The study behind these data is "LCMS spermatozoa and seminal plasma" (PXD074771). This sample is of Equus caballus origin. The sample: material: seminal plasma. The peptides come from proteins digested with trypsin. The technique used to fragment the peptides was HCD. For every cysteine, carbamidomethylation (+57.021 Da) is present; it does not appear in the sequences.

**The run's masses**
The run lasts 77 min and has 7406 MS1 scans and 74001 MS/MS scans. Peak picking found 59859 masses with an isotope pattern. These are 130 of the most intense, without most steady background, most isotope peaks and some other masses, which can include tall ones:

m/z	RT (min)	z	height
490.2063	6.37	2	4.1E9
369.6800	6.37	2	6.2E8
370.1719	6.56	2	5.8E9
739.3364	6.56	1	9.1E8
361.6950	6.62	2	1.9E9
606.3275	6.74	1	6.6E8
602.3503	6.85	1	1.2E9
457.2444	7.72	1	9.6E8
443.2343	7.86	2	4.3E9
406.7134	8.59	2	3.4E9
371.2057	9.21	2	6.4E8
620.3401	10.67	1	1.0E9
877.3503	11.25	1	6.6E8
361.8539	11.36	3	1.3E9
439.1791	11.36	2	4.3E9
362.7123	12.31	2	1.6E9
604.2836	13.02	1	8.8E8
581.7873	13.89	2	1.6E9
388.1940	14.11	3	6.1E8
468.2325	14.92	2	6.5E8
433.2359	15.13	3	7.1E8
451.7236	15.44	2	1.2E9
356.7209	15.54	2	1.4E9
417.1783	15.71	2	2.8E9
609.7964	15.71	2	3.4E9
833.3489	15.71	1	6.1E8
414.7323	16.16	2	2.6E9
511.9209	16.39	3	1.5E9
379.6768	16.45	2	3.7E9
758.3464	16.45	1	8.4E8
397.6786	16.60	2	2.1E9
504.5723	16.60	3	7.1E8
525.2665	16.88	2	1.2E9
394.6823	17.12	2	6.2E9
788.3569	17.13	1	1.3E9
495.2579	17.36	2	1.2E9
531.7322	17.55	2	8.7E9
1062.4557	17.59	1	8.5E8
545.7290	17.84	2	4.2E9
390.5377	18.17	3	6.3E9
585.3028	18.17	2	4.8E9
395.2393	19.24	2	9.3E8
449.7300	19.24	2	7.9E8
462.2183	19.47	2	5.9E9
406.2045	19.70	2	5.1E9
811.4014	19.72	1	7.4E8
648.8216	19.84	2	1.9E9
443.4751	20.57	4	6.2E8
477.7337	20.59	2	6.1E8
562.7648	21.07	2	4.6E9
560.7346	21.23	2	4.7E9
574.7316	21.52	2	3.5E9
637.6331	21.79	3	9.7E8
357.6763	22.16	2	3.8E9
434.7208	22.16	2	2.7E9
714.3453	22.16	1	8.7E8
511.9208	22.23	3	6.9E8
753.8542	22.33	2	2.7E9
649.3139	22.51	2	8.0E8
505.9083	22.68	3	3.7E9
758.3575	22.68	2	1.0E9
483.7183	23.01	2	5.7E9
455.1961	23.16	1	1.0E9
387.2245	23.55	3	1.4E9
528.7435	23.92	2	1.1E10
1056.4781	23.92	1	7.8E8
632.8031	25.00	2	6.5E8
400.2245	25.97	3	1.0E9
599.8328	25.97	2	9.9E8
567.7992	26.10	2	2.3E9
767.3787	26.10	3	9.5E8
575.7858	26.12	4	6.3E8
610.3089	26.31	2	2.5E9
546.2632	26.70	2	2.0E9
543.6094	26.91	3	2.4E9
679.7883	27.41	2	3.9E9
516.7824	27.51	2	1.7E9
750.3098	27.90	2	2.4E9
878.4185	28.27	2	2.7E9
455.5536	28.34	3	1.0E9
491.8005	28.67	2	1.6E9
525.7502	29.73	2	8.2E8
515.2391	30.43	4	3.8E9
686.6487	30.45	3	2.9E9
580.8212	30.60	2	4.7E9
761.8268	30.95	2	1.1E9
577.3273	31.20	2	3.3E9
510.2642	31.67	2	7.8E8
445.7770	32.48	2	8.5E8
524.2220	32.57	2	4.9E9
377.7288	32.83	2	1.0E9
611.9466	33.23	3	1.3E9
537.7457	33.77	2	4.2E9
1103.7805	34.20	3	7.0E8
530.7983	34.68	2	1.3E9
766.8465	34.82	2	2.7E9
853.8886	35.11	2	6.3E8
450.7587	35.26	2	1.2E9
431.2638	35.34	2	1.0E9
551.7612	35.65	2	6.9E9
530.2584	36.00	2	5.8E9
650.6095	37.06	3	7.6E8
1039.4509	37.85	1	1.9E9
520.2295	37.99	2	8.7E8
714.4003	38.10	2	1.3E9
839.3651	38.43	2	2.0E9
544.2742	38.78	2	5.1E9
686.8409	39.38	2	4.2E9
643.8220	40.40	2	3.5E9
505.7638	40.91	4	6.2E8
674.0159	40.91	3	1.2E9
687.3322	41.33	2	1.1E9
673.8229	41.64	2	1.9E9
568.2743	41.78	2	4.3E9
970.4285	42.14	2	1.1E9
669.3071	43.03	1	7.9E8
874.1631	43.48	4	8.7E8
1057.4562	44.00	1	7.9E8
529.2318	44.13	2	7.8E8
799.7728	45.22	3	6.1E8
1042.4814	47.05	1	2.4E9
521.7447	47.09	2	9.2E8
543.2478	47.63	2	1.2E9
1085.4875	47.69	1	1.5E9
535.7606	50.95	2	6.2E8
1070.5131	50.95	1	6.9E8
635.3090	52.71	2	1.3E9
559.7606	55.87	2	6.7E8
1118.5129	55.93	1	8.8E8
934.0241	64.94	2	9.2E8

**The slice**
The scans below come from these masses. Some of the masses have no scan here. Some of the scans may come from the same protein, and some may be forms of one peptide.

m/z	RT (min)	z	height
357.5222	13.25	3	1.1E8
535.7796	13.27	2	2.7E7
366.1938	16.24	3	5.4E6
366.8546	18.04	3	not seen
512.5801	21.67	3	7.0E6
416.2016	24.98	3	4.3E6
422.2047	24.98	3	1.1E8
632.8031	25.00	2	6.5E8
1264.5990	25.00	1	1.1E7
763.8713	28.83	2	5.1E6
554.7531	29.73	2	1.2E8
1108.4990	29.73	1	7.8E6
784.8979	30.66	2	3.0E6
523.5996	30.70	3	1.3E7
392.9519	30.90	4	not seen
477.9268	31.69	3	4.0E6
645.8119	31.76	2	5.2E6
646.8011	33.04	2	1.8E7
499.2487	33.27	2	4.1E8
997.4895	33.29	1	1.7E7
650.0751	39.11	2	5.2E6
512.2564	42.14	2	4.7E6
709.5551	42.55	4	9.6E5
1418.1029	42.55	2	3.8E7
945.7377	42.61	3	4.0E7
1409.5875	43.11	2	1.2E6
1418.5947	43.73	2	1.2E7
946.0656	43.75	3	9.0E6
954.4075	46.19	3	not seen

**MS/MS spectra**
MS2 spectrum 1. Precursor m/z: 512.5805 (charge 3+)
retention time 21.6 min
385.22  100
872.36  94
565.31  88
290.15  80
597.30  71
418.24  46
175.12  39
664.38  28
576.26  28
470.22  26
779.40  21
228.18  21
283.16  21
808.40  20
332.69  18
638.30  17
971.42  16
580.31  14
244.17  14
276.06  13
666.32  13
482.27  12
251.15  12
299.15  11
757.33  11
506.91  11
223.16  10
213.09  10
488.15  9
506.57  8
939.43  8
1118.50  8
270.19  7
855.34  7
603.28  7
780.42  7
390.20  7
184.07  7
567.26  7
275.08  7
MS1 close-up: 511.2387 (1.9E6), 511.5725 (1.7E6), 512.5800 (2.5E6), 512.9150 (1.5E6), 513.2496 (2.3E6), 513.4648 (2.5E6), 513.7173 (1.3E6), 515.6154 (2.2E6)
Best hit: RIDPDCDVFKDR, probability 0.99
Protein: Kazal-like domain-containing protein (A0A3Q2LLY5)
Fragment ions: 385.22 b3, 872.36 b7, 565.31 y4, 290.15 y2, 597.30 b5, 418.24 y3, 175.12 y1, 664.38 y5, 576.26 y9(2+), 470.22 y7(2+), 779.40 y6, 283.16 y4(2+), 332.69 y5(2+), 971.42 b8, 276.06 internal-DC, 482.27 b4, 299.15 b5(2+), 757.33 b6, 506.91 prec-NH3(3+), 213.09 internal-DP, 488.15 internal-DPDC, 506.57 prec-H2O(3+), 939.43 y7, 1118.50 b9, 270.19 b2, 855.34 b7-NH3, 390.20 y6(2+), 567.26 y9-H2O(2+)

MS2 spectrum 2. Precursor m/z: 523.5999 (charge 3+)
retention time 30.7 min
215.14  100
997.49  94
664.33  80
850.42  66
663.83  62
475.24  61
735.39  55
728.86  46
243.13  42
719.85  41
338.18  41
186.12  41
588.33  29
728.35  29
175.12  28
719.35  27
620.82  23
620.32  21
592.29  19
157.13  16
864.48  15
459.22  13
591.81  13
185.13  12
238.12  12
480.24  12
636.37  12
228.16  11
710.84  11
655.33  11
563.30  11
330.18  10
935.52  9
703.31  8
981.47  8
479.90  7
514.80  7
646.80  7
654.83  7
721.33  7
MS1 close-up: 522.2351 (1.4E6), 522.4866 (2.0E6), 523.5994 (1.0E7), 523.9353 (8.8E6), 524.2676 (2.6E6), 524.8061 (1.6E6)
Best hit: IESGGKFDFLHYR, probability 0.99
Protein: Kazal-like domain-containing protein (A0A3Q2LLY5)
Fragment ions: 215.14 a2, 997.49 y7, 664.33 y11(2+)+i, 850.42 y6, 663.83 y11(2+), 475.24 y3, 735.39 y5, 728.86 y12(2+)+i, 243.13 b2, 719.85 y12-H2O(2+)+i, 338.18 y2, 186.12 internal-GK, 588.33 y4, 728.35 y12(2+), 175.12 y1, 719.35 y12-H2O(2+), 620.82 y10(2+)+i, 620.32 y10(2+), 591.81 y9(2+), 238.12 y3(2+), 655.33 y11-NH3(2+), 563.30 y8(2+), 330.18 internal-SGGK, 981.47 b9, 654.83 y11-H2O(2+)

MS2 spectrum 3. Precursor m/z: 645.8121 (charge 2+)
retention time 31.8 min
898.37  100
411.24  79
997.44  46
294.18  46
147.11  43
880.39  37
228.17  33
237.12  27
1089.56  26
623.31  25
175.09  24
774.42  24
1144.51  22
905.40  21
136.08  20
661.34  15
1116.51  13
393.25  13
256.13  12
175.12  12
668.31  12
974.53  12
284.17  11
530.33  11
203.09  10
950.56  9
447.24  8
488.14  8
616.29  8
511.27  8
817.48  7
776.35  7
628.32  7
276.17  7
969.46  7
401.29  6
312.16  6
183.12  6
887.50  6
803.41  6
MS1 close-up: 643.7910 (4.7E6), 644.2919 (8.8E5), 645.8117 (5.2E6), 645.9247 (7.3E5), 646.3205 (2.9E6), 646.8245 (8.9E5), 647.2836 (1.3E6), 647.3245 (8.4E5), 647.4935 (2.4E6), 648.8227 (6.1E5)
Best hit: [Delta:H(2)C(2)]-RIDPDCDVFK, probability 0.85
Protein: Kazal-like domain-containing protein (A0A3Q2LLY5)
Fragment ions: 898.37 b7, 411.24 b3, 997.44 b8, 294.18 y2, 147.11 y1, 880.39 y7, 623.31 b5, 1144.51 b9, 1116.51 a9, 393.25 y3, 668.31 y5, 276.17 y2-H2O, 312.16 b5(2+), 183.12 b1

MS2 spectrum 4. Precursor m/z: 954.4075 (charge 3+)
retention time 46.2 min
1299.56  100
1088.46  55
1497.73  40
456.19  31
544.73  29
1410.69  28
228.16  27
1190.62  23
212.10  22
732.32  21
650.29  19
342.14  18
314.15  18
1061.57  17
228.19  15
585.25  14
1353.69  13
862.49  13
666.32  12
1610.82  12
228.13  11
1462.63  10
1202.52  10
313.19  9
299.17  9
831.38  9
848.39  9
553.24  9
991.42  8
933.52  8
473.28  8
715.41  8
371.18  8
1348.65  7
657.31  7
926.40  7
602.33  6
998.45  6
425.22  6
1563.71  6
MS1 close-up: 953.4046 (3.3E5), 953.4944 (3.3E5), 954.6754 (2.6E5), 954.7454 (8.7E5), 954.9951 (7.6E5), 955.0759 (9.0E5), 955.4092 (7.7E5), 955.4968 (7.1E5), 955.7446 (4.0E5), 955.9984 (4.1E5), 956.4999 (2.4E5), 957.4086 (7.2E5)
Best hit: [Delta:H(2)C(2)]-EWNPICATNGETYPNPCVFCSYR, probability 0.90
Protein: Kazal-like domain-containing protein (A0A3Q2LLY5)
Fragment ions: 1299.56 y10, 1088.46 y8, 456.19 b3, 544.73 y8(2+), 212.10 internal-NP, 732.32 y5, 650.29 y10(2+), 342.14 b2, 314.15 a2, 585.25 y4, 666.32 b5, 1462.63 y11, 1202.52 y9, 831.38 y6, 553.24 b4, 991.42 y7, 371.18 internal-PIC, 657.31 internal-PICATN, 998.45 b8, 425.22 y3

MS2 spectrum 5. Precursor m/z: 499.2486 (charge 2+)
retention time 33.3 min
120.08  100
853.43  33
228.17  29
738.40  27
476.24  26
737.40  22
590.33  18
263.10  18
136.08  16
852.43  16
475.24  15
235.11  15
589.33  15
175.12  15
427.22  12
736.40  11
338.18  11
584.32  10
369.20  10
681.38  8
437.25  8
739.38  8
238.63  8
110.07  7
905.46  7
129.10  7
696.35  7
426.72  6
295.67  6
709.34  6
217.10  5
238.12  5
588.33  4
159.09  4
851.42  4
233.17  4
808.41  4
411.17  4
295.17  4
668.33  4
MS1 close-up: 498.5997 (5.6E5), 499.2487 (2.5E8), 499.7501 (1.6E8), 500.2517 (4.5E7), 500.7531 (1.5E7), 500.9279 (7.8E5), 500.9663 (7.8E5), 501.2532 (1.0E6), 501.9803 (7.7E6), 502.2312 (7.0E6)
Compared with scan 2, this peptide measures about 571.30 Da lighter. Shared peaks include that scan's y1, y2, y3 and y4.
Best hit: FDFLHYR, probability 0.99
Protein: Kazal-like domain-containing protein (A0A3Q2LLY5)
Fragment ions: 120.08 immonium F, 263.10 b2, 136.08 immonium Y, 475.24 y3, 235.11 a2, 175.12 y1, 338.18 y2, 110.07 immonium H, 588.33 y4

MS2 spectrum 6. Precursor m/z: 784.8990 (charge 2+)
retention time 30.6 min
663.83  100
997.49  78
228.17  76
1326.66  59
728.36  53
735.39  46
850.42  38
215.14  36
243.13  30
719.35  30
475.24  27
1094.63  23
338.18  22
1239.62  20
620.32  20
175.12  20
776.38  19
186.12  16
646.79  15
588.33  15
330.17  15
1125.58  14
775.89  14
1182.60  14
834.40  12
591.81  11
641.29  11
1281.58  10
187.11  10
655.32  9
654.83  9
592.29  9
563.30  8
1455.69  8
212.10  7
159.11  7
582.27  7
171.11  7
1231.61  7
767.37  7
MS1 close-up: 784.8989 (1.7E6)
The same neutral mass as scan 2, at another charge and at about the same time. Recurring here: scan 2's y5, y6, y7, y8(2+), y9(2+), y10(2+), y11(2+) and y12(2+).
Best hit: IESGGKFDFLHYR, probability 0.99
Protein: Kazal-like domain-containing protein (A0A3Q2LLY5)
Fragment ions: 663.83 y11(2+), 997.49 y7, 1326.66 y11, 728.36 y12(2+), 735.39 y5, 850.42 y6, 215.14 a2, 243.13 b2, 719.35 y12-H2O(2+), 475.24 y3, 338.18 y2, 1239.62 y10, 620.32 y10(2+), 175.12 y1, 776.38 prec-NH3(2+), 186.12 internal-GK, 588.33 y4, 330.17 internal-SGGK, 1125.58 y8, 775.89 prec-H2O(2+), 1182.60 y9, 834.40 b8, 591.81 y9(2+), 655.32 y11-NH3(2+), 654.83 y11-H2O(2+), 563.30 y8(2+), 1455.69 y12, 1231.61 b11

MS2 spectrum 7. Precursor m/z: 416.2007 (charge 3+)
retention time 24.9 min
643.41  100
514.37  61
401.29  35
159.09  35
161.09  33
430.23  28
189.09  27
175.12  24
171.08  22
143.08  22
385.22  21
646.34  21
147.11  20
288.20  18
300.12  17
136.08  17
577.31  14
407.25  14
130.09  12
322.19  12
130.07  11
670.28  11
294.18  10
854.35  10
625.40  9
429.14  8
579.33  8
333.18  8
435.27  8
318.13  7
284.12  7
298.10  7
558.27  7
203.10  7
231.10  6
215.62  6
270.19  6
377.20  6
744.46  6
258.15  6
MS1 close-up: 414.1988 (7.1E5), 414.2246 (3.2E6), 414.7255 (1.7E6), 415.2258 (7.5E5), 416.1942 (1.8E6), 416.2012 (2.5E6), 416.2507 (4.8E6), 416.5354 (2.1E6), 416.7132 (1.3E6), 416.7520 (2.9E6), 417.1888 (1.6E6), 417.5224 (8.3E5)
Best hit: RIDPD[Dehydrated]CDVFK, probability 0.20; RIDPDCD[Dehydrated]VFK, probability 0.20
Positional isomers that this scan does not fully resolve.
Protein: Kazal-like domain-containing protein (A0A3Q2LLY5), if the peptide is right
Fragment ions (first sequence): 385.22 b3, 147.11 y1, 130.09 y1-NH3, 294.18 y2, 854.35 b7, 270.19 b2

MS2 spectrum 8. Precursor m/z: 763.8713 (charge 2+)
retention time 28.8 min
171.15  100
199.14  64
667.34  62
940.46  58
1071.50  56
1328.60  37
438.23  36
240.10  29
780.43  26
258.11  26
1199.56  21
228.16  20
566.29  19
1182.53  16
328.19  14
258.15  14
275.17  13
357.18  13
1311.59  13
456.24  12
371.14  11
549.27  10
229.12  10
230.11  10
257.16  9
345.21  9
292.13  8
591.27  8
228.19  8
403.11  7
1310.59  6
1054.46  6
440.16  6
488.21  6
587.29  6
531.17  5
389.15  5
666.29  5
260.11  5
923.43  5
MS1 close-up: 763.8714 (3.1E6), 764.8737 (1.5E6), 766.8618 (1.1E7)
Best hit: VVEQMCITQYQK, probability 0.99
Protein: Major prion protein (PRNP, A0A3Q2HBS4)
Fragment ions: 171.15 a2, 199.14 b2, 667.34 y5, 940.46 y7, 1071.50 y8, 1328.60 y10, 438.23 y3, 240.10 internal-EQ-H2O, 780.43 y6, 258.11 internal-EQ, 1199.56 y9, 566.29 y4, 1182.53 y9-NH3, 328.19 b3, 258.15 y2-NH3, 275.17 y2, 357.18 internal-VEQ, 456.24 b4, 371.14 internal-EQM-H2O, 549.27 y4-NH3, 229.12 internal-VE, 230.11 internal-TQ, 257.16 y2-H2O, 292.13 internal-QY, 591.27 y9-H2O(2+), 1310.59 y10-H2O, 1054.46 y8-NH3, 587.29 b5, 389.15 internal-EQM, 260.11 internal-QM, 923.43 y7-NH3

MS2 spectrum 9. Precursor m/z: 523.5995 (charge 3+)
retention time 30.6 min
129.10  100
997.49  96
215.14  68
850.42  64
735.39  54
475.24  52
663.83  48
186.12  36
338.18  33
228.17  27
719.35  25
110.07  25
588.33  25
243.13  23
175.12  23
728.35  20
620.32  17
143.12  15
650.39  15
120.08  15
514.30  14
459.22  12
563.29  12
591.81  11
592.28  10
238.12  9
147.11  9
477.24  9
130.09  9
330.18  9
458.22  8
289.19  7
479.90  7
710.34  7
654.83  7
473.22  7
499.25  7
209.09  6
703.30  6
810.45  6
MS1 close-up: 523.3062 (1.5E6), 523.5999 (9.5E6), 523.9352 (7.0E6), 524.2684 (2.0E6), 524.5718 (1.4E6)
The same precursor as scan 2 and at about the same time. The peaks in common include that scan's y5, y6, y7, y8(2+), y9(2+), y10(2+), y11(2+) and y12(2+).
Best hit: IESGGKFDFLHYR, probability 0.99
Protein: Kazal-like domain-containing protein (A0A3Q2LLY5)
Fragment ions: 997.49 y7, 215.14 a2, 850.42 y6, 735.39 y5, 475.24 y3, 663.83 y11(2+), 186.12 internal-GK, 338.18 y2, 719.35 y12-H2O(2+), 110.07 immonium H, 588.33 y4, 243.13 b2, 175.12 y1, 728.35 y12(2+), 620.32 y10(2+), 120.08 immonium F, 563.29 y8(2+), 591.81 y9(2+), 238.12 y3(2+), 330.18 internal-SGGK, 458.22 y3-NH3, 654.83 y11-H2O(2+), 499.25 y7(2+)

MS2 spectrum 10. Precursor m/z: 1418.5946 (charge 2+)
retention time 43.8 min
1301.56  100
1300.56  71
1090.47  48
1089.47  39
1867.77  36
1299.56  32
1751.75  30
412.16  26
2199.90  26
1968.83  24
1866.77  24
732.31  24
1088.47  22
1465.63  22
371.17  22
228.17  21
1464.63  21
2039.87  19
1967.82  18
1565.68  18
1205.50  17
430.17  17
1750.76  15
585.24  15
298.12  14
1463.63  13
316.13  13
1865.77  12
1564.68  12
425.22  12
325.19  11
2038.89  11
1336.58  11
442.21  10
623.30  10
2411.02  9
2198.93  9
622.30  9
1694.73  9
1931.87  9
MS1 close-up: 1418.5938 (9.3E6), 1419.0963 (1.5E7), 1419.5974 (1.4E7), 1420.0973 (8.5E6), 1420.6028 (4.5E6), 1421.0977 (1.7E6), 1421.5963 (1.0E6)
Against scan 4, the neutral mass is about 25.03 Da lighter. Recurring here: scan 4's y3, y4, y5 and y8.
Best hit: EWNPICATNGETYPN[Deamidated]PCVFCSYR, probability 0.80
Protein: Kazal-like domain-containing protein (A0A3Q2LLY5), if the peptide is right
Fragment ions: 1301.56 y10+i, 1300.56 y10, 412.16 b3-H2O, 732.31 y5, 1088.47 y8, 1465.63 y11+2i, 371.17 internal-PIC, 1464.63 y11+i, 1565.68 y12+i, 430.17 b3, 585.24 y4, 298.12 b2-H2O, 1463.63 y11, 316.13 b2, 1564.68 y12, 425.22 y3, 325.19 internal-NPI, 442.21 internal-PICA, 622.30 b5-H2O

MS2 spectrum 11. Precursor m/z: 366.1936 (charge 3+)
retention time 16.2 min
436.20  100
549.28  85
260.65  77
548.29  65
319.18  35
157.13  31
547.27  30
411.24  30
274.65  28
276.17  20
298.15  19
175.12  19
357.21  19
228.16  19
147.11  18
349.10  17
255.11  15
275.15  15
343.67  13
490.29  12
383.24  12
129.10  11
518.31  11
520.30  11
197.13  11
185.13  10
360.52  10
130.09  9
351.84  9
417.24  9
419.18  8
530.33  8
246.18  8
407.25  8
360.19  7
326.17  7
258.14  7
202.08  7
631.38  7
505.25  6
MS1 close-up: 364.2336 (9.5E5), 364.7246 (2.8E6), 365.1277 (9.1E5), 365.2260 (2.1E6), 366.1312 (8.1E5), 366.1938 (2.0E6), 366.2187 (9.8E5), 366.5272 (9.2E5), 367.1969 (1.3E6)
Best hit: [Delta:H(2)C(2)]-DRLHLCTR, probability 0.80
Protein: Kazal-like domain-containing protein (A0A3Q2LLY5), if the peptide is right
Fragment ions: 436.20 y3, 549.28 y4, 548.29 b4, 319.18 y7(3+), 411.24 b3, 274.65 b4(2+), 276.17 y2, 298.15 b2, 175.12 y1, 275.15 y4(2+), 343.67 y5(2+), 383.24 a3, 520.30 a4, 360.52 prec-NH3(3+), 419.18 y3-NH3, 407.25 internal-RLH, 360.19 prec-H2O(3+)

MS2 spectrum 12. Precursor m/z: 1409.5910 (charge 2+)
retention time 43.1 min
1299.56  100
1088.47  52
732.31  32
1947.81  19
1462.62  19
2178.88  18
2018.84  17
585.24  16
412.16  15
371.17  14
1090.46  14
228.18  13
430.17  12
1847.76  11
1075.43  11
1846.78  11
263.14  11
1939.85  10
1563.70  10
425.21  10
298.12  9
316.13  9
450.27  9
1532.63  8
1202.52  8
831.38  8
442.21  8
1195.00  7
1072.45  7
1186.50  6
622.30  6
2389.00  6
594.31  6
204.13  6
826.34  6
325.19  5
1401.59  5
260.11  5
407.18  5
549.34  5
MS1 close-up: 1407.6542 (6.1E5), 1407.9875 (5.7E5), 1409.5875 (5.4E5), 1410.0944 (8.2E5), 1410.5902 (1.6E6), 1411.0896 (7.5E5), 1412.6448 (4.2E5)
Against scan 4, this peptide measures about 43.03 Da lighter. The peaks in common include scan 4's y3, y4, y5, y6, y8, y9, y10 and y11.
Best hit: EWNPICATN[Ammonia-loss]GETYPNPCVFCSYR, probability 0.70
Protein: Kazal-like domain-containing protein (A0A3Q2LLY5), if the peptide is right
Fragment ions: 1299.56 y10, 1088.47 y8, 732.31 y5, 1947.81 y16, 1462.62 y11, 2178.88 y18, 2018.84 y17, 585.24 y4, 412.16 b3-H2O, 371.17 internal-PIC, 430.17 b3, 425.21 y3, 298.12 b2-H2O, 316.13 b2, 1202.52 y9, 831.38 y6, 442.21 internal-PICA, 1195.00 y20(2+), 1186.50 y20-NH3(2+), 622.30 b5-H2O, 2389.00 y20, 325.19 internal-NPI

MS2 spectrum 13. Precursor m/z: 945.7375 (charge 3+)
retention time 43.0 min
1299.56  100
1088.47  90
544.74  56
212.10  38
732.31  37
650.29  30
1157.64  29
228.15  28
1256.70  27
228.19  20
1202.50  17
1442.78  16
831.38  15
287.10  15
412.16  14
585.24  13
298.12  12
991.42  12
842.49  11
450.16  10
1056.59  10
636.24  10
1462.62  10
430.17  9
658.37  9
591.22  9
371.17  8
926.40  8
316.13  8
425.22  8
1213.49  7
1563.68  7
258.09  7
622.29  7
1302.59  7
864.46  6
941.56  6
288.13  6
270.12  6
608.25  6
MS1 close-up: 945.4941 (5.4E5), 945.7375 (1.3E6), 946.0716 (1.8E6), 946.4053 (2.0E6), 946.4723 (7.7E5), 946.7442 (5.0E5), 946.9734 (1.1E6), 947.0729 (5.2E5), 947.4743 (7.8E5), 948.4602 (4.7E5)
Relative to scan 4, this peptide measures about 26.01 Da lighter. Recurring here: scan 4's y6, y7, y8, y8(2+), y9, y10, y10(2+) and y11. Moved by the same mass: scan 4's b2 to 316.13, b3 to 430.17.
Best hit: EWNPICATNGETYPNPCVFCSYR, probability 0.99
Protein: Kazal-like domain-containing protein (A0A3Q2LLY5)
Fragment ions: 1299.56 y10, 1088.47 y8, 544.74 y8(2+), 212.10 internal-NP, 732.31 y5, 650.29 y10(2+), 1202.50 y9, 831.38 y6, 412.16 b3-H2O, 585.24 y4, 298.12 b2-H2O, 991.42 y7, 1462.62 y11, 430.17 b3, 371.17 internal-PIC, 316.13 b2, 425.22 y3, 1563.68 y12, 258.09 internal-PC, 622.29 b5-H2O, 288.13 a2

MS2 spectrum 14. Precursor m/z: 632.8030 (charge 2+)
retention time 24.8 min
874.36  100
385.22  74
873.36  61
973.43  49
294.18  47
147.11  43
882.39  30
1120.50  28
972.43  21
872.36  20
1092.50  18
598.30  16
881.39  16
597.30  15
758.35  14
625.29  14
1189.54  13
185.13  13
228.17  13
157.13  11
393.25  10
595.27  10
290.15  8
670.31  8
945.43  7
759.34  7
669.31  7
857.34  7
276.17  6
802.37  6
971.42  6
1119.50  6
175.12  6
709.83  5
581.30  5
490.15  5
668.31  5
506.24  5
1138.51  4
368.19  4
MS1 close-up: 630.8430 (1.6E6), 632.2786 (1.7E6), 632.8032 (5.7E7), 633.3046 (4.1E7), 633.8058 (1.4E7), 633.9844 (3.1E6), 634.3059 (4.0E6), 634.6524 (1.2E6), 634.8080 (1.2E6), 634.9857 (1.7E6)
Against scan 3, the neutral mass is about 26.02 Da lighter. The peaks in common include scan 3's y1, y2, y3 and y5. Moved by the same mass: that scan's b3 to 385.22, b5 to 597.30, b7 to 872.36, b8 to 971.42.
Best hit: RIDPDCDVFK, probability 0.99
Protein: Kazal-like domain-containing protein (A0A3Q2LLY5)
Fragment ions: 385.22 b3, 294.18 y2, 147.11 y1, 872.36 b7, 597.30 b5, 393.25 y3, 290.15 b5-H2O(2+), 276.17 y2-H2O, 971.42 b8, 668.31 y5, 368.19 b3-NH3

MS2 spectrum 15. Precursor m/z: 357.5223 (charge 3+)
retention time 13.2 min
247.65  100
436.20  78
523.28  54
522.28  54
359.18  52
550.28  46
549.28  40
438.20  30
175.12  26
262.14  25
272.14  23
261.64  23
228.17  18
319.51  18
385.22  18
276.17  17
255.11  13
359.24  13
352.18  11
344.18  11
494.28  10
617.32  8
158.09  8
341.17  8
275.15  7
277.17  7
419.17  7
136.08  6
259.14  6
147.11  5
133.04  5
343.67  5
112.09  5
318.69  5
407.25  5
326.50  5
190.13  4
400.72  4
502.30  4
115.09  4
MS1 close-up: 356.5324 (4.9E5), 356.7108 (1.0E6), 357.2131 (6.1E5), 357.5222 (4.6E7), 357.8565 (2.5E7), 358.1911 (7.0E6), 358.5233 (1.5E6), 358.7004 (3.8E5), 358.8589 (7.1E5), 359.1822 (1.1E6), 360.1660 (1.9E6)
Best hit: DRLHLCTR, probability 0.99
Protein: Kazal-like domain-containing protein (A0A3Q2LLY5)
Fragment ions: 436.20 y3, 522.28 b4, 549.28 y4, 175.12 y1, 272.14 b2, 261.64 b4(2+), 385.22 b3, 276.17 y2, 255.11 b2-NH3, 494.28 a4, 158.09 y1-NH3, 275.15 y4(2+), 419.17 y3-NH3, 259.14 y2-NH3, 133.04 immonium C(cam), 343.67 y5(2+), 112.09 immonium R-NH3, 407.25 internal-RLH

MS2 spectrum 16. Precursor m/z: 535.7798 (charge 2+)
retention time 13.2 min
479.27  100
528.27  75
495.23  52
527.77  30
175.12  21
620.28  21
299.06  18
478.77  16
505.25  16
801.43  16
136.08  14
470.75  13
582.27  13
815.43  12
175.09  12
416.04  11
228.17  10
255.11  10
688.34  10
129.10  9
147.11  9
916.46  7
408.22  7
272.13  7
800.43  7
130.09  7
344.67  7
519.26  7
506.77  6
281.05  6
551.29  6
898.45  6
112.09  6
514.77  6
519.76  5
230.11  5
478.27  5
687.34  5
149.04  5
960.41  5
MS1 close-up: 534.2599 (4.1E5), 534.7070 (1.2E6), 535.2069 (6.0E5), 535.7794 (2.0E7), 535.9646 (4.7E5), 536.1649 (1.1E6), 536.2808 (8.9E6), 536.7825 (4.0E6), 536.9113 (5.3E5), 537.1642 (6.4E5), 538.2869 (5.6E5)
Best hit: DRLHLCTR, probability 0.90
Protein: Kazal-like domain-containing protein (A0A3Q2LLY5)
Fragment ions: 175.12 y1, 505.25 b4-NH3, 255.11 b2-NH3, 272.13 b2, 112.09 immonium R-NH3, 478.27 y7(2+)

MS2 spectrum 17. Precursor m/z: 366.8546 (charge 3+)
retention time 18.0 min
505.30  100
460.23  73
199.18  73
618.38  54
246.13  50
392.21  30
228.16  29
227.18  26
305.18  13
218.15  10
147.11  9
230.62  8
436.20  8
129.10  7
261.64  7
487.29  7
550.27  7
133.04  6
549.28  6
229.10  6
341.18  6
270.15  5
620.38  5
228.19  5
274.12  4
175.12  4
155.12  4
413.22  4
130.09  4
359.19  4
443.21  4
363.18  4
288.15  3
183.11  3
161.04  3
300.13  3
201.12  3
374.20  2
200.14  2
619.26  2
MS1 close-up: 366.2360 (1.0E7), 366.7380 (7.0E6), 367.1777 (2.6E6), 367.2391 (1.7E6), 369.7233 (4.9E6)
Best hit: no confident match

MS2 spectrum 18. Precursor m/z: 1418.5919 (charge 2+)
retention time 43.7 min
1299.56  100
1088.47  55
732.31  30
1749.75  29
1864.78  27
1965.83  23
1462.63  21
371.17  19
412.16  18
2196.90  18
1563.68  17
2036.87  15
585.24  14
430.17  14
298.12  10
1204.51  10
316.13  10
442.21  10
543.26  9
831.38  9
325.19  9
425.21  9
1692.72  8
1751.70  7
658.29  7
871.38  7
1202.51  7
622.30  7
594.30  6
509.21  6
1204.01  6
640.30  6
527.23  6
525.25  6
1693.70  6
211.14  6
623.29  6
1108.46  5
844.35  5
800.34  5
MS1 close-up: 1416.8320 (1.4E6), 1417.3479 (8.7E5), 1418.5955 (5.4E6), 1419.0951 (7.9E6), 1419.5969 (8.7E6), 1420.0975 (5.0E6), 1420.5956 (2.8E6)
Compared with scan 13, the neutral mass is about 0.98 Da heavier. Recurring here: that scan's y4, y5, y6, y8, y9, y10, y11 and y12.
Best hit: EWNPICATN[Deamidated]GETYPNPCVFCSYR, probability 0.99
Protein: Kazal-like domain-containing protein (A0A3Q2LLY5)
Fragment ions: 1299.56 y10, 1088.47 y8, 732.31 y5, 1749.75 y14, 1864.78 y15, 1965.83 y16, 1462.63 y11, 371.17 internal-PIC, 412.16 b3-H2O, 1563.68 y12, 2036.87 y17, 585.24 y4, 430.17 b3, 298.12 b2-H2O, 1204.51 y20(2+)+i, 316.13 b2, 442.21 internal-PICA, 543.26 internal-PICAT, 831.38 y6, 325.19 internal-NPI, 425.21 y3, 1692.72 y13, 658.29 internal-PICATN[Deamidated], 871.38 b7, 1202.51 y9, 622.30 b5-H2O, 509.21 b4-H2O, 1204.01 y20(2+), 527.23 b4, 211.14 internal-PI, 623.29 b5-NH3, 800.34 b6

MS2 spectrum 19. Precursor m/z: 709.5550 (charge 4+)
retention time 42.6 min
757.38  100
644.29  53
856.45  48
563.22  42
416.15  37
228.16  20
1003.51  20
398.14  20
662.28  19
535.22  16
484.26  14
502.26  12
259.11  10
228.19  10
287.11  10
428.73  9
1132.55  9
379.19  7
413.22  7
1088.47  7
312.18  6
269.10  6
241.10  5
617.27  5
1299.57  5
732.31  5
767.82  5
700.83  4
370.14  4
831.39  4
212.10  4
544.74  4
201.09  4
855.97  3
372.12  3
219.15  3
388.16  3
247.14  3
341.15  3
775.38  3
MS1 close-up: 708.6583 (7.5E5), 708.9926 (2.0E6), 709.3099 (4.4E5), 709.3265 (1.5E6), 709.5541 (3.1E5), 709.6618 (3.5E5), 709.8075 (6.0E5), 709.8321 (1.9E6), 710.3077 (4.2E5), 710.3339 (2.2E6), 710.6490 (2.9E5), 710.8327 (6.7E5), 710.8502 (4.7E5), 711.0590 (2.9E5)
The same neutral mass as scan 13, at another charge and at about the same time. Recurring here: scan 13's y5, y6, y8, y8(2+) and y10.
Best hit: EWNPICATNGETYPNPCVFCSYR, probability 0.60
Protein: Kazal-like domain-containing protein (A0A3Q2LLY5), if the peptide is right
Fragment ions: 1088.47 y8, 1299.57 y10, 732.31 y5, 831.39 y6, 544.74 y8(2+)

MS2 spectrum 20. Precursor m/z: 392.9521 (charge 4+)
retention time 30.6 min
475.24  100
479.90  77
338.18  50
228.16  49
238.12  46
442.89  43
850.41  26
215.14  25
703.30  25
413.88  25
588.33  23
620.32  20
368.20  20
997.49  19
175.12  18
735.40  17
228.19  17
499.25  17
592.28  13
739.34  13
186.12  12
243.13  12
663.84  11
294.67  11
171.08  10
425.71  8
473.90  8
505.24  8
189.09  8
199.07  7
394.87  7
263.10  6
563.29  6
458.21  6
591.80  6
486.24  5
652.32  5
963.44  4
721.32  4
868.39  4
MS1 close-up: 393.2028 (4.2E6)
Same neutral mass as scan 2, at another charge and at about the same time. The peaks in common include that scan's y3(2+), y4, y5, y7, y8(2+), y9(2+), y10(2+) and y11(2+).
Best hit: IESGGKFDFLHYR, probability 0.99
Protein: Kazal-like domain-containing protein (A0A3Q2LLY5)
Fragment ions: 475.24 y3, 338.18 y2, 238.12 y3(2+), 442.89 y11(3+), 215.14 a2, 413.88 y10(3+), 588.33 y4, 620.32 y10(2+), 368.20 y5(2+), 997.49 y7, 175.12 y1, 735.40 y5, 499.25 y7(2+), 186.12 internal-GK, 243.13 b2, 663.84 y11(2+), 294.67 y4(2+), 425.71 y6(2+), 394.87 y9(3+), 263.10 internal-FD, 563.29 y8(2+), 458.21 y3-NH3, 591.80 y9(2+)

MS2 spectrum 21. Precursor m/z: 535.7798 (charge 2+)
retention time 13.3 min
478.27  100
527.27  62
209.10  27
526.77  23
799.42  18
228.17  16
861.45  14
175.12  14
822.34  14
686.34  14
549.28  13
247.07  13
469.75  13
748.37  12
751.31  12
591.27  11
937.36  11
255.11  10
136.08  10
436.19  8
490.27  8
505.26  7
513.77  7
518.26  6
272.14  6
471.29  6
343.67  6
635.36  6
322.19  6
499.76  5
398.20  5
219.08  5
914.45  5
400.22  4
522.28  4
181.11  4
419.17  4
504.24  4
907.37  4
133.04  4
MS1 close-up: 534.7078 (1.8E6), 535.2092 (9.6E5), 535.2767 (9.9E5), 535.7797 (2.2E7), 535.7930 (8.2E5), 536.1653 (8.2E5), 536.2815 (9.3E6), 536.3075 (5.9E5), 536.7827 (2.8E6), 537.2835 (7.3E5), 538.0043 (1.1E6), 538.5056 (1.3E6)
The same precursor as scan 16 and at about the same time. Recurring here: that scan's b2, y1 and y7(2+).
Best hit: DRLHLCTR, probability 0.99
Protein: Kazal-like domain-containing protein (A0A3Q2LLY5)
Fragment ions: 478.27 y7(2+), 527.27 prec-NH3(2+), 526.77 prec-H2O(2+), 799.42 y6, 175.12 y1, 686.34 y5, 549.28 y4, 469.75 y7-NH3(2+), 255.11 b2-NH3, 436.19 y3, 272.14 b2, 343.67 y5(2+), 635.36 b5, 398.20 b6(2+), 400.22 y6(2+), 522.28 b4, 419.17 y3-NH3, 133.04 immonium C(cam)
Further peaks fit a co-eluting peptide: MDACSAEER, 2+, precursor 534.71. Ions: 247.07 b2, 504.24 y4, 591.27 y5, 751.31 y6, 822.34 y7, 937.36 y8

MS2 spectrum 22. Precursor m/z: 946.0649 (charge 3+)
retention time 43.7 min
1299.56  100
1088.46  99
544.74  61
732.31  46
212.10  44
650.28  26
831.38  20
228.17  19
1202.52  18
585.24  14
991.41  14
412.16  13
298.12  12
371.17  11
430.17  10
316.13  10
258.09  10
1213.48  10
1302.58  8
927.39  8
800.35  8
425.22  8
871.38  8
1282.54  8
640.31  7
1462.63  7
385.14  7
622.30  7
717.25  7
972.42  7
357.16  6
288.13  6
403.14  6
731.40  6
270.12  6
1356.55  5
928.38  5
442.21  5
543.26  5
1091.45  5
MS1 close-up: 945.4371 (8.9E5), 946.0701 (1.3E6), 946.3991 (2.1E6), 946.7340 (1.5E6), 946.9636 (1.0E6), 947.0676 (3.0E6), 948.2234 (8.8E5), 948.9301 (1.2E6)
Same neutral mass as scan 18, at another charge and at about the same time. The peaks in common include scan 18's y3, y4, y5, y6, y8, y9, y10 and y11.
Best hit: EWNPICATN[Deamidated]GETYPNPCVFCSYR, probability 0.90
Protein: Kazal-like domain-containing protein (A0A3Q2LLY5)
Fragment ions: 1299.56 y10, 1088.46 y8, 544.74 y8(2+), 732.31 y5, 212.10 internal-NP, 650.28 y10(2+), 831.38 y6, 1202.52 y9, 585.24 y4, 991.41 y7, 412.16 b3-H2O, 298.12 b2-H2O, 371.17 internal-PIC, 430.17 b3, 316.13 b2, 258.09 internal-PC, 800.35 b6, 425.22 y3, 871.38 b7, 1282.54 y10-NH3, 640.31 b5, 1462.63 y11, 622.30 b5-H2O, 972.42 b8, 357.16 internal-PCV, 288.13 a2, 403.14 internal-TN[Deamidated]GE, 1356.55 b12-H2O, 442.21 internal-PICA, 543.26 internal-PICAT

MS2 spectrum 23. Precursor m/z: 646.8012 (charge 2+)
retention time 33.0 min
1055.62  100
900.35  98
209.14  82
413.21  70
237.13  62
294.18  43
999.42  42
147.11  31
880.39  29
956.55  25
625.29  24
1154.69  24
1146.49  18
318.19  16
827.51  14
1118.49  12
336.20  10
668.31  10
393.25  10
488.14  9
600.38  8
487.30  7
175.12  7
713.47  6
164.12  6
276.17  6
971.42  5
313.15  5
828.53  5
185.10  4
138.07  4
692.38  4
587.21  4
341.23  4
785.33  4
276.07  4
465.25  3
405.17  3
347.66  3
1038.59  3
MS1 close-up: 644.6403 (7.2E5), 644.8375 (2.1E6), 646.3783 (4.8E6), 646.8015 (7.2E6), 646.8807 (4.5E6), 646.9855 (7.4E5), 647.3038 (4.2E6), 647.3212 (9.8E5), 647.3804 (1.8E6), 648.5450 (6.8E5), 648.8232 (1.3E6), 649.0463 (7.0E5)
Relative to scan 14, the neutral mass is about 28.00 Da heavier. Shared peaks include that scan's y1, y2, y3 and y5. Shifted by that mass: scan 14's b3 to 413.21, b5 to 625.29, b7 to 900.35, b8 to 999.42.
Best hit: [Formyl]-RIDPDCDVFK, probability 0.80
Protein: Kazal-like domain-containing protein (A0A3Q2LLY5), if the peptide is right
Fragment ions: 900.35 b7, 413.21 b3, 294.18 y2, 999.42 b8, 147.11 y1, 880.39 y7, 625.29 b5, 1146.49 b9, 1118.49 a9, 668.31 y5, 393.25 y3, 488.14 internal-DPDC, 276.17 y2-H2O, 971.42 a8, 313.15 b5(2+), 185.10 b1, 587.21 internal-PDCDV, 785.33 b6, 276.07 internal-DC

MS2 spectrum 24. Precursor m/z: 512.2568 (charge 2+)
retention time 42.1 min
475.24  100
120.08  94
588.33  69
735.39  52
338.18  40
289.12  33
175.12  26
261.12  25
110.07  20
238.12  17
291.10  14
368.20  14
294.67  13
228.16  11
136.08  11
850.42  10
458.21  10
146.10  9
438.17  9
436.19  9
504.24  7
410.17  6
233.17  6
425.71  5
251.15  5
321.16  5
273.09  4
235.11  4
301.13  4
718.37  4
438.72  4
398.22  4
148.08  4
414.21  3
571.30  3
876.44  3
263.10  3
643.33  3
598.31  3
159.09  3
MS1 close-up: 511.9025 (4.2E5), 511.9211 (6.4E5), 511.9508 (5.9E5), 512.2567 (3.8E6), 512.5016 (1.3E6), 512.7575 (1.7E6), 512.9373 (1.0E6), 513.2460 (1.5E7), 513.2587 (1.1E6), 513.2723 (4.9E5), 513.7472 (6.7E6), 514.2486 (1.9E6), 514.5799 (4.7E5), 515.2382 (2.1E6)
Relative to scan 5, the neutral mass is about 26.02 Da heavier. Recurring here: that scan's y1, y2, y3 and y4. Shifted by that mass: scan 5's b2 to 289.12.
Best hit: [Delta:H(2)C(2)]-FDFLHYR, probability 0.90
Protein: Kazal-like domain-containing protein (A0A3Q2LLY5)
Fragment ions: 475.24 y3, 120.08 immonium F, 588.33 y4, 735.39 y5, 338.18 y2, 289.12 b2, 175.12 y1, 261.12 a2, 110.07 immonium H, 368.20 y5(2+), 294.67 y4(2+), 136.08 immonium Y, 850.42 y6, 458.21 y3-NH3, 146.10 a1, 436.19 b3, 425.71 y6(2+), 251.15 internal-LH, 321.16 y2-NH3, 235.11 internal-DF-CO, 301.13 internal-HY, 718.37 y5-NH3, 398.22 internal-FLH, 414.21 internal-LHY, 571.30 y4-NH3, 263.10 internal-DF

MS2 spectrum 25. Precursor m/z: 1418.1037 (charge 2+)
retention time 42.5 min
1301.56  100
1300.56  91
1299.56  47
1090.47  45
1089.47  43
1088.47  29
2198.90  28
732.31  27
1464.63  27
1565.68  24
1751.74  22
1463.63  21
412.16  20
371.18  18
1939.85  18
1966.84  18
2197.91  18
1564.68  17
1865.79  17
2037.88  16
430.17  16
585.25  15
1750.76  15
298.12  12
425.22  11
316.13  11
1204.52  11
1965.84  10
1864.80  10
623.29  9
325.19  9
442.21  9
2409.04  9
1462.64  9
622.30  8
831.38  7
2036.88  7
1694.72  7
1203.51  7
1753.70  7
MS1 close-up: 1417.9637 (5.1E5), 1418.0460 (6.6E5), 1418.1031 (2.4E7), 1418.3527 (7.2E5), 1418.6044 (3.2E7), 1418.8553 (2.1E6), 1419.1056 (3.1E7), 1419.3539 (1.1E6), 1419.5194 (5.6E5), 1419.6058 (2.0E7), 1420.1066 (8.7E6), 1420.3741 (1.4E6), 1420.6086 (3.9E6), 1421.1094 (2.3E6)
The same neutral mass as scan 13, at another charge. The peaks in common include that scan's b3, y3, y4, y5, y6, y8, y10 and y11.
Best hit: EWNPICATNGETYPNPCVFCSYR, probability 0.90
Protein: Kazal-like domain-containing protein (A0A3Q2LLY5)
Fragment ions: 1299.56 y10, 1088.47 y8, 732.31 y5, 412.16 b3-H2O, 371.18 internal-PIC, 430.17 b3, 585.25 y4, 298.12 b2-H2O, 425.22 y3, 316.13 b2, 325.19 internal-NPI, 442.21 internal-PICA, 1462.64 y11, 622.30 b5-H2O, 831.38 y6, 1203.51 y20(2+)

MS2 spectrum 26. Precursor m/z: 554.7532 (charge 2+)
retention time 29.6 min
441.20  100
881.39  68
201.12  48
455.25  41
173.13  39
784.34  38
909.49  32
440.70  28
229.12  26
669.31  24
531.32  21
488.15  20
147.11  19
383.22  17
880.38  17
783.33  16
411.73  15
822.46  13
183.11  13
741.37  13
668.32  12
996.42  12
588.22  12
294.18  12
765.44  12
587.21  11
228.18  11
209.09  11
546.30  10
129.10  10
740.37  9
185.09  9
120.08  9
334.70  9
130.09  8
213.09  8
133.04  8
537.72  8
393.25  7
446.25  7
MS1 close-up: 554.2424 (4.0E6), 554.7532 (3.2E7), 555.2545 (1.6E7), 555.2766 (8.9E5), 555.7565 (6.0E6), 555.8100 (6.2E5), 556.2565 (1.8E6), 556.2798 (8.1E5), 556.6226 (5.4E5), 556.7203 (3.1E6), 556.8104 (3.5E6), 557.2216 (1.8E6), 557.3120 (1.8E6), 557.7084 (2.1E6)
Relative to scan 14, this peptide measures about 156.10 Da lighter. Recurring here: scan 14's y1, y2 and y3. Shifted by that mass: that scan's b3 to 229.12 (b2 here), b5 to 441.20 (b4 here).
Best hit: IDPDCDVFK, probability 0.99
Protein: Kazal-like domain-containing protein (A0A3Q2LLY5)
Fragment ions: 441.20 b4, 201.12 a2, 440.70 y7(2+), 229.12 b2, 488.15 internal-DPDC, 147.11 y1, 880.38 y7, 783.33 y6, 294.18 y2, 587.21 internal-PDCDV, 129.10 y1-H2O, 120.08 immonium F, 130.09 y1-NH3, 133.04 immonium C(cam), 393.25 y3

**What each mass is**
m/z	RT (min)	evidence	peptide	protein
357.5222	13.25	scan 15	DRLHLCTR	Kazal-like domain-containing protein (A0A3Q2LLY5)
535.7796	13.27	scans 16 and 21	DRLHLCTR	Kazal-like domain-containing protein (A0A3Q2LLY5)
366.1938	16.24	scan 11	[Delta:H(2)C(2)]-DRLHLCTR (uncertain)	Kazal-like domain-containing protein (A0A3Q2LLY5), if the peptide is right
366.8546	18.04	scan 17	unknown	-
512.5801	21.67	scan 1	RIDPDCDVFKDR	Kazal-like domain-containing protein (A0A3Q2LLY5)
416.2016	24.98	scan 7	RIDPD[Dehydrated]CDVFK (only a guess)	Kazal-like domain-containing protein (A0A3Q2LLY5), if the peptide is right
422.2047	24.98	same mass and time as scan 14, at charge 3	RIDPDCDVFK	Kazal-like domain-containing protein (A0A3Q2LLY5)
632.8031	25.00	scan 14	RIDPDCDVFK	Kazal-like domain-containing protein (A0A3Q2LLY5)
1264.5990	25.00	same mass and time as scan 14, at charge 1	RIDPDCDVFK	Kazal-like domain-containing protein (A0A3Q2LLY5)
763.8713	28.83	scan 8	VVEQMCITQYQK	PRNP
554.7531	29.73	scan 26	IDPDCDVFK	Kazal-like domain-containing protein (A0A3Q2LLY5)
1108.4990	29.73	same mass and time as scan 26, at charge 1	IDPDCDVFK	Kazal-like domain-containing protein (A0A3Q2LLY5)
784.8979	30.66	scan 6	IESGGKFDFLHYR	Kazal-like domain-containing protein (A0A3Q2LLY5)
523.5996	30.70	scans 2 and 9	IESGGKFDFLHYR	Kazal-like domain-containing protein (A0A3Q2LLY5)
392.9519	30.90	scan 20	IESGGKFDFLHYR	Kazal-like domain-containing protein (A0A3Q2LLY5)
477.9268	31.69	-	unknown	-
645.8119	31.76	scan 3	[Delta:H(2)C(2)]-RIDPDCDVFK	Kazal-like domain-containing protein (A0A3Q2LLY5)
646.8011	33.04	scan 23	[Formyl]-RIDPDCDVFK (uncertain)	Kazal-like domain-containing protein (A0A3Q2LLY5), if the peptide is right
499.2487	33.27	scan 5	FDFLHYR	Kazal-like domain-containing protein (A0A3Q2LLY5)
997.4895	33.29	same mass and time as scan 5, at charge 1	FDFLHYR	Kazal-like domain-containing protein (A0A3Q2LLY5)
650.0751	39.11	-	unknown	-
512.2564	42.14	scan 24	[Delta:H(2)C(2)]-FDFLHYR	Kazal-like domain-containing protein (A0A3Q2LLY5)
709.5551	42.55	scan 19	EWNPICATNGETYPNPCVFCSYR (uncertain)	Kazal-like domain-containing protein (A0A3Q2LLY5), if the peptide is right
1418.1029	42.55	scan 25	EWNPICATNGETYPNPCVFCSYR	Kazal-like domain-containing protein (A0A3Q2LLY5)
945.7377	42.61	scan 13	EWNPICATNGETYPNPCVFCSYR	Kazal-like domain-containing protein (A0A3Q2LLY5)
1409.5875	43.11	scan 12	EWNPICATN[Ammonia-loss]GETYPNPCVFCSYR (uncertain)	Kazal-like domain-containing protein (A0A3Q2LLY5), if the peptide is right
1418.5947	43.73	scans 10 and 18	EWNPICATN[Deamidated]GETYPNPCVFCSYR	Kazal-like domain-containing protein (A0A3Q2LLY5)
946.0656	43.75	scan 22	EWNPICATN[Deamidated]GETYPNPCVFCSYR	Kazal-like domain-containing protein (A0A3Q2LLY5)
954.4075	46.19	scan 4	[Delta:H(2)C(2)]-EWNPICATNGETYPNPCVFCSYR	Kazal-like domain-containing protein (A0A3Q2LLY5)

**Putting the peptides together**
- Scans 1, 2, 3, 4, 5, 6, 9, 13, 14, 15, 16, 18, 20, 21, 22, 24, 25 and 26: 7 peptides of Kazal-like domain-containing protein (A0A3Q2LLY5). These scans cover residues 34-87 of its 89 residues. Scans 7, 10, 11, 12, 19 and 23 may belong here too.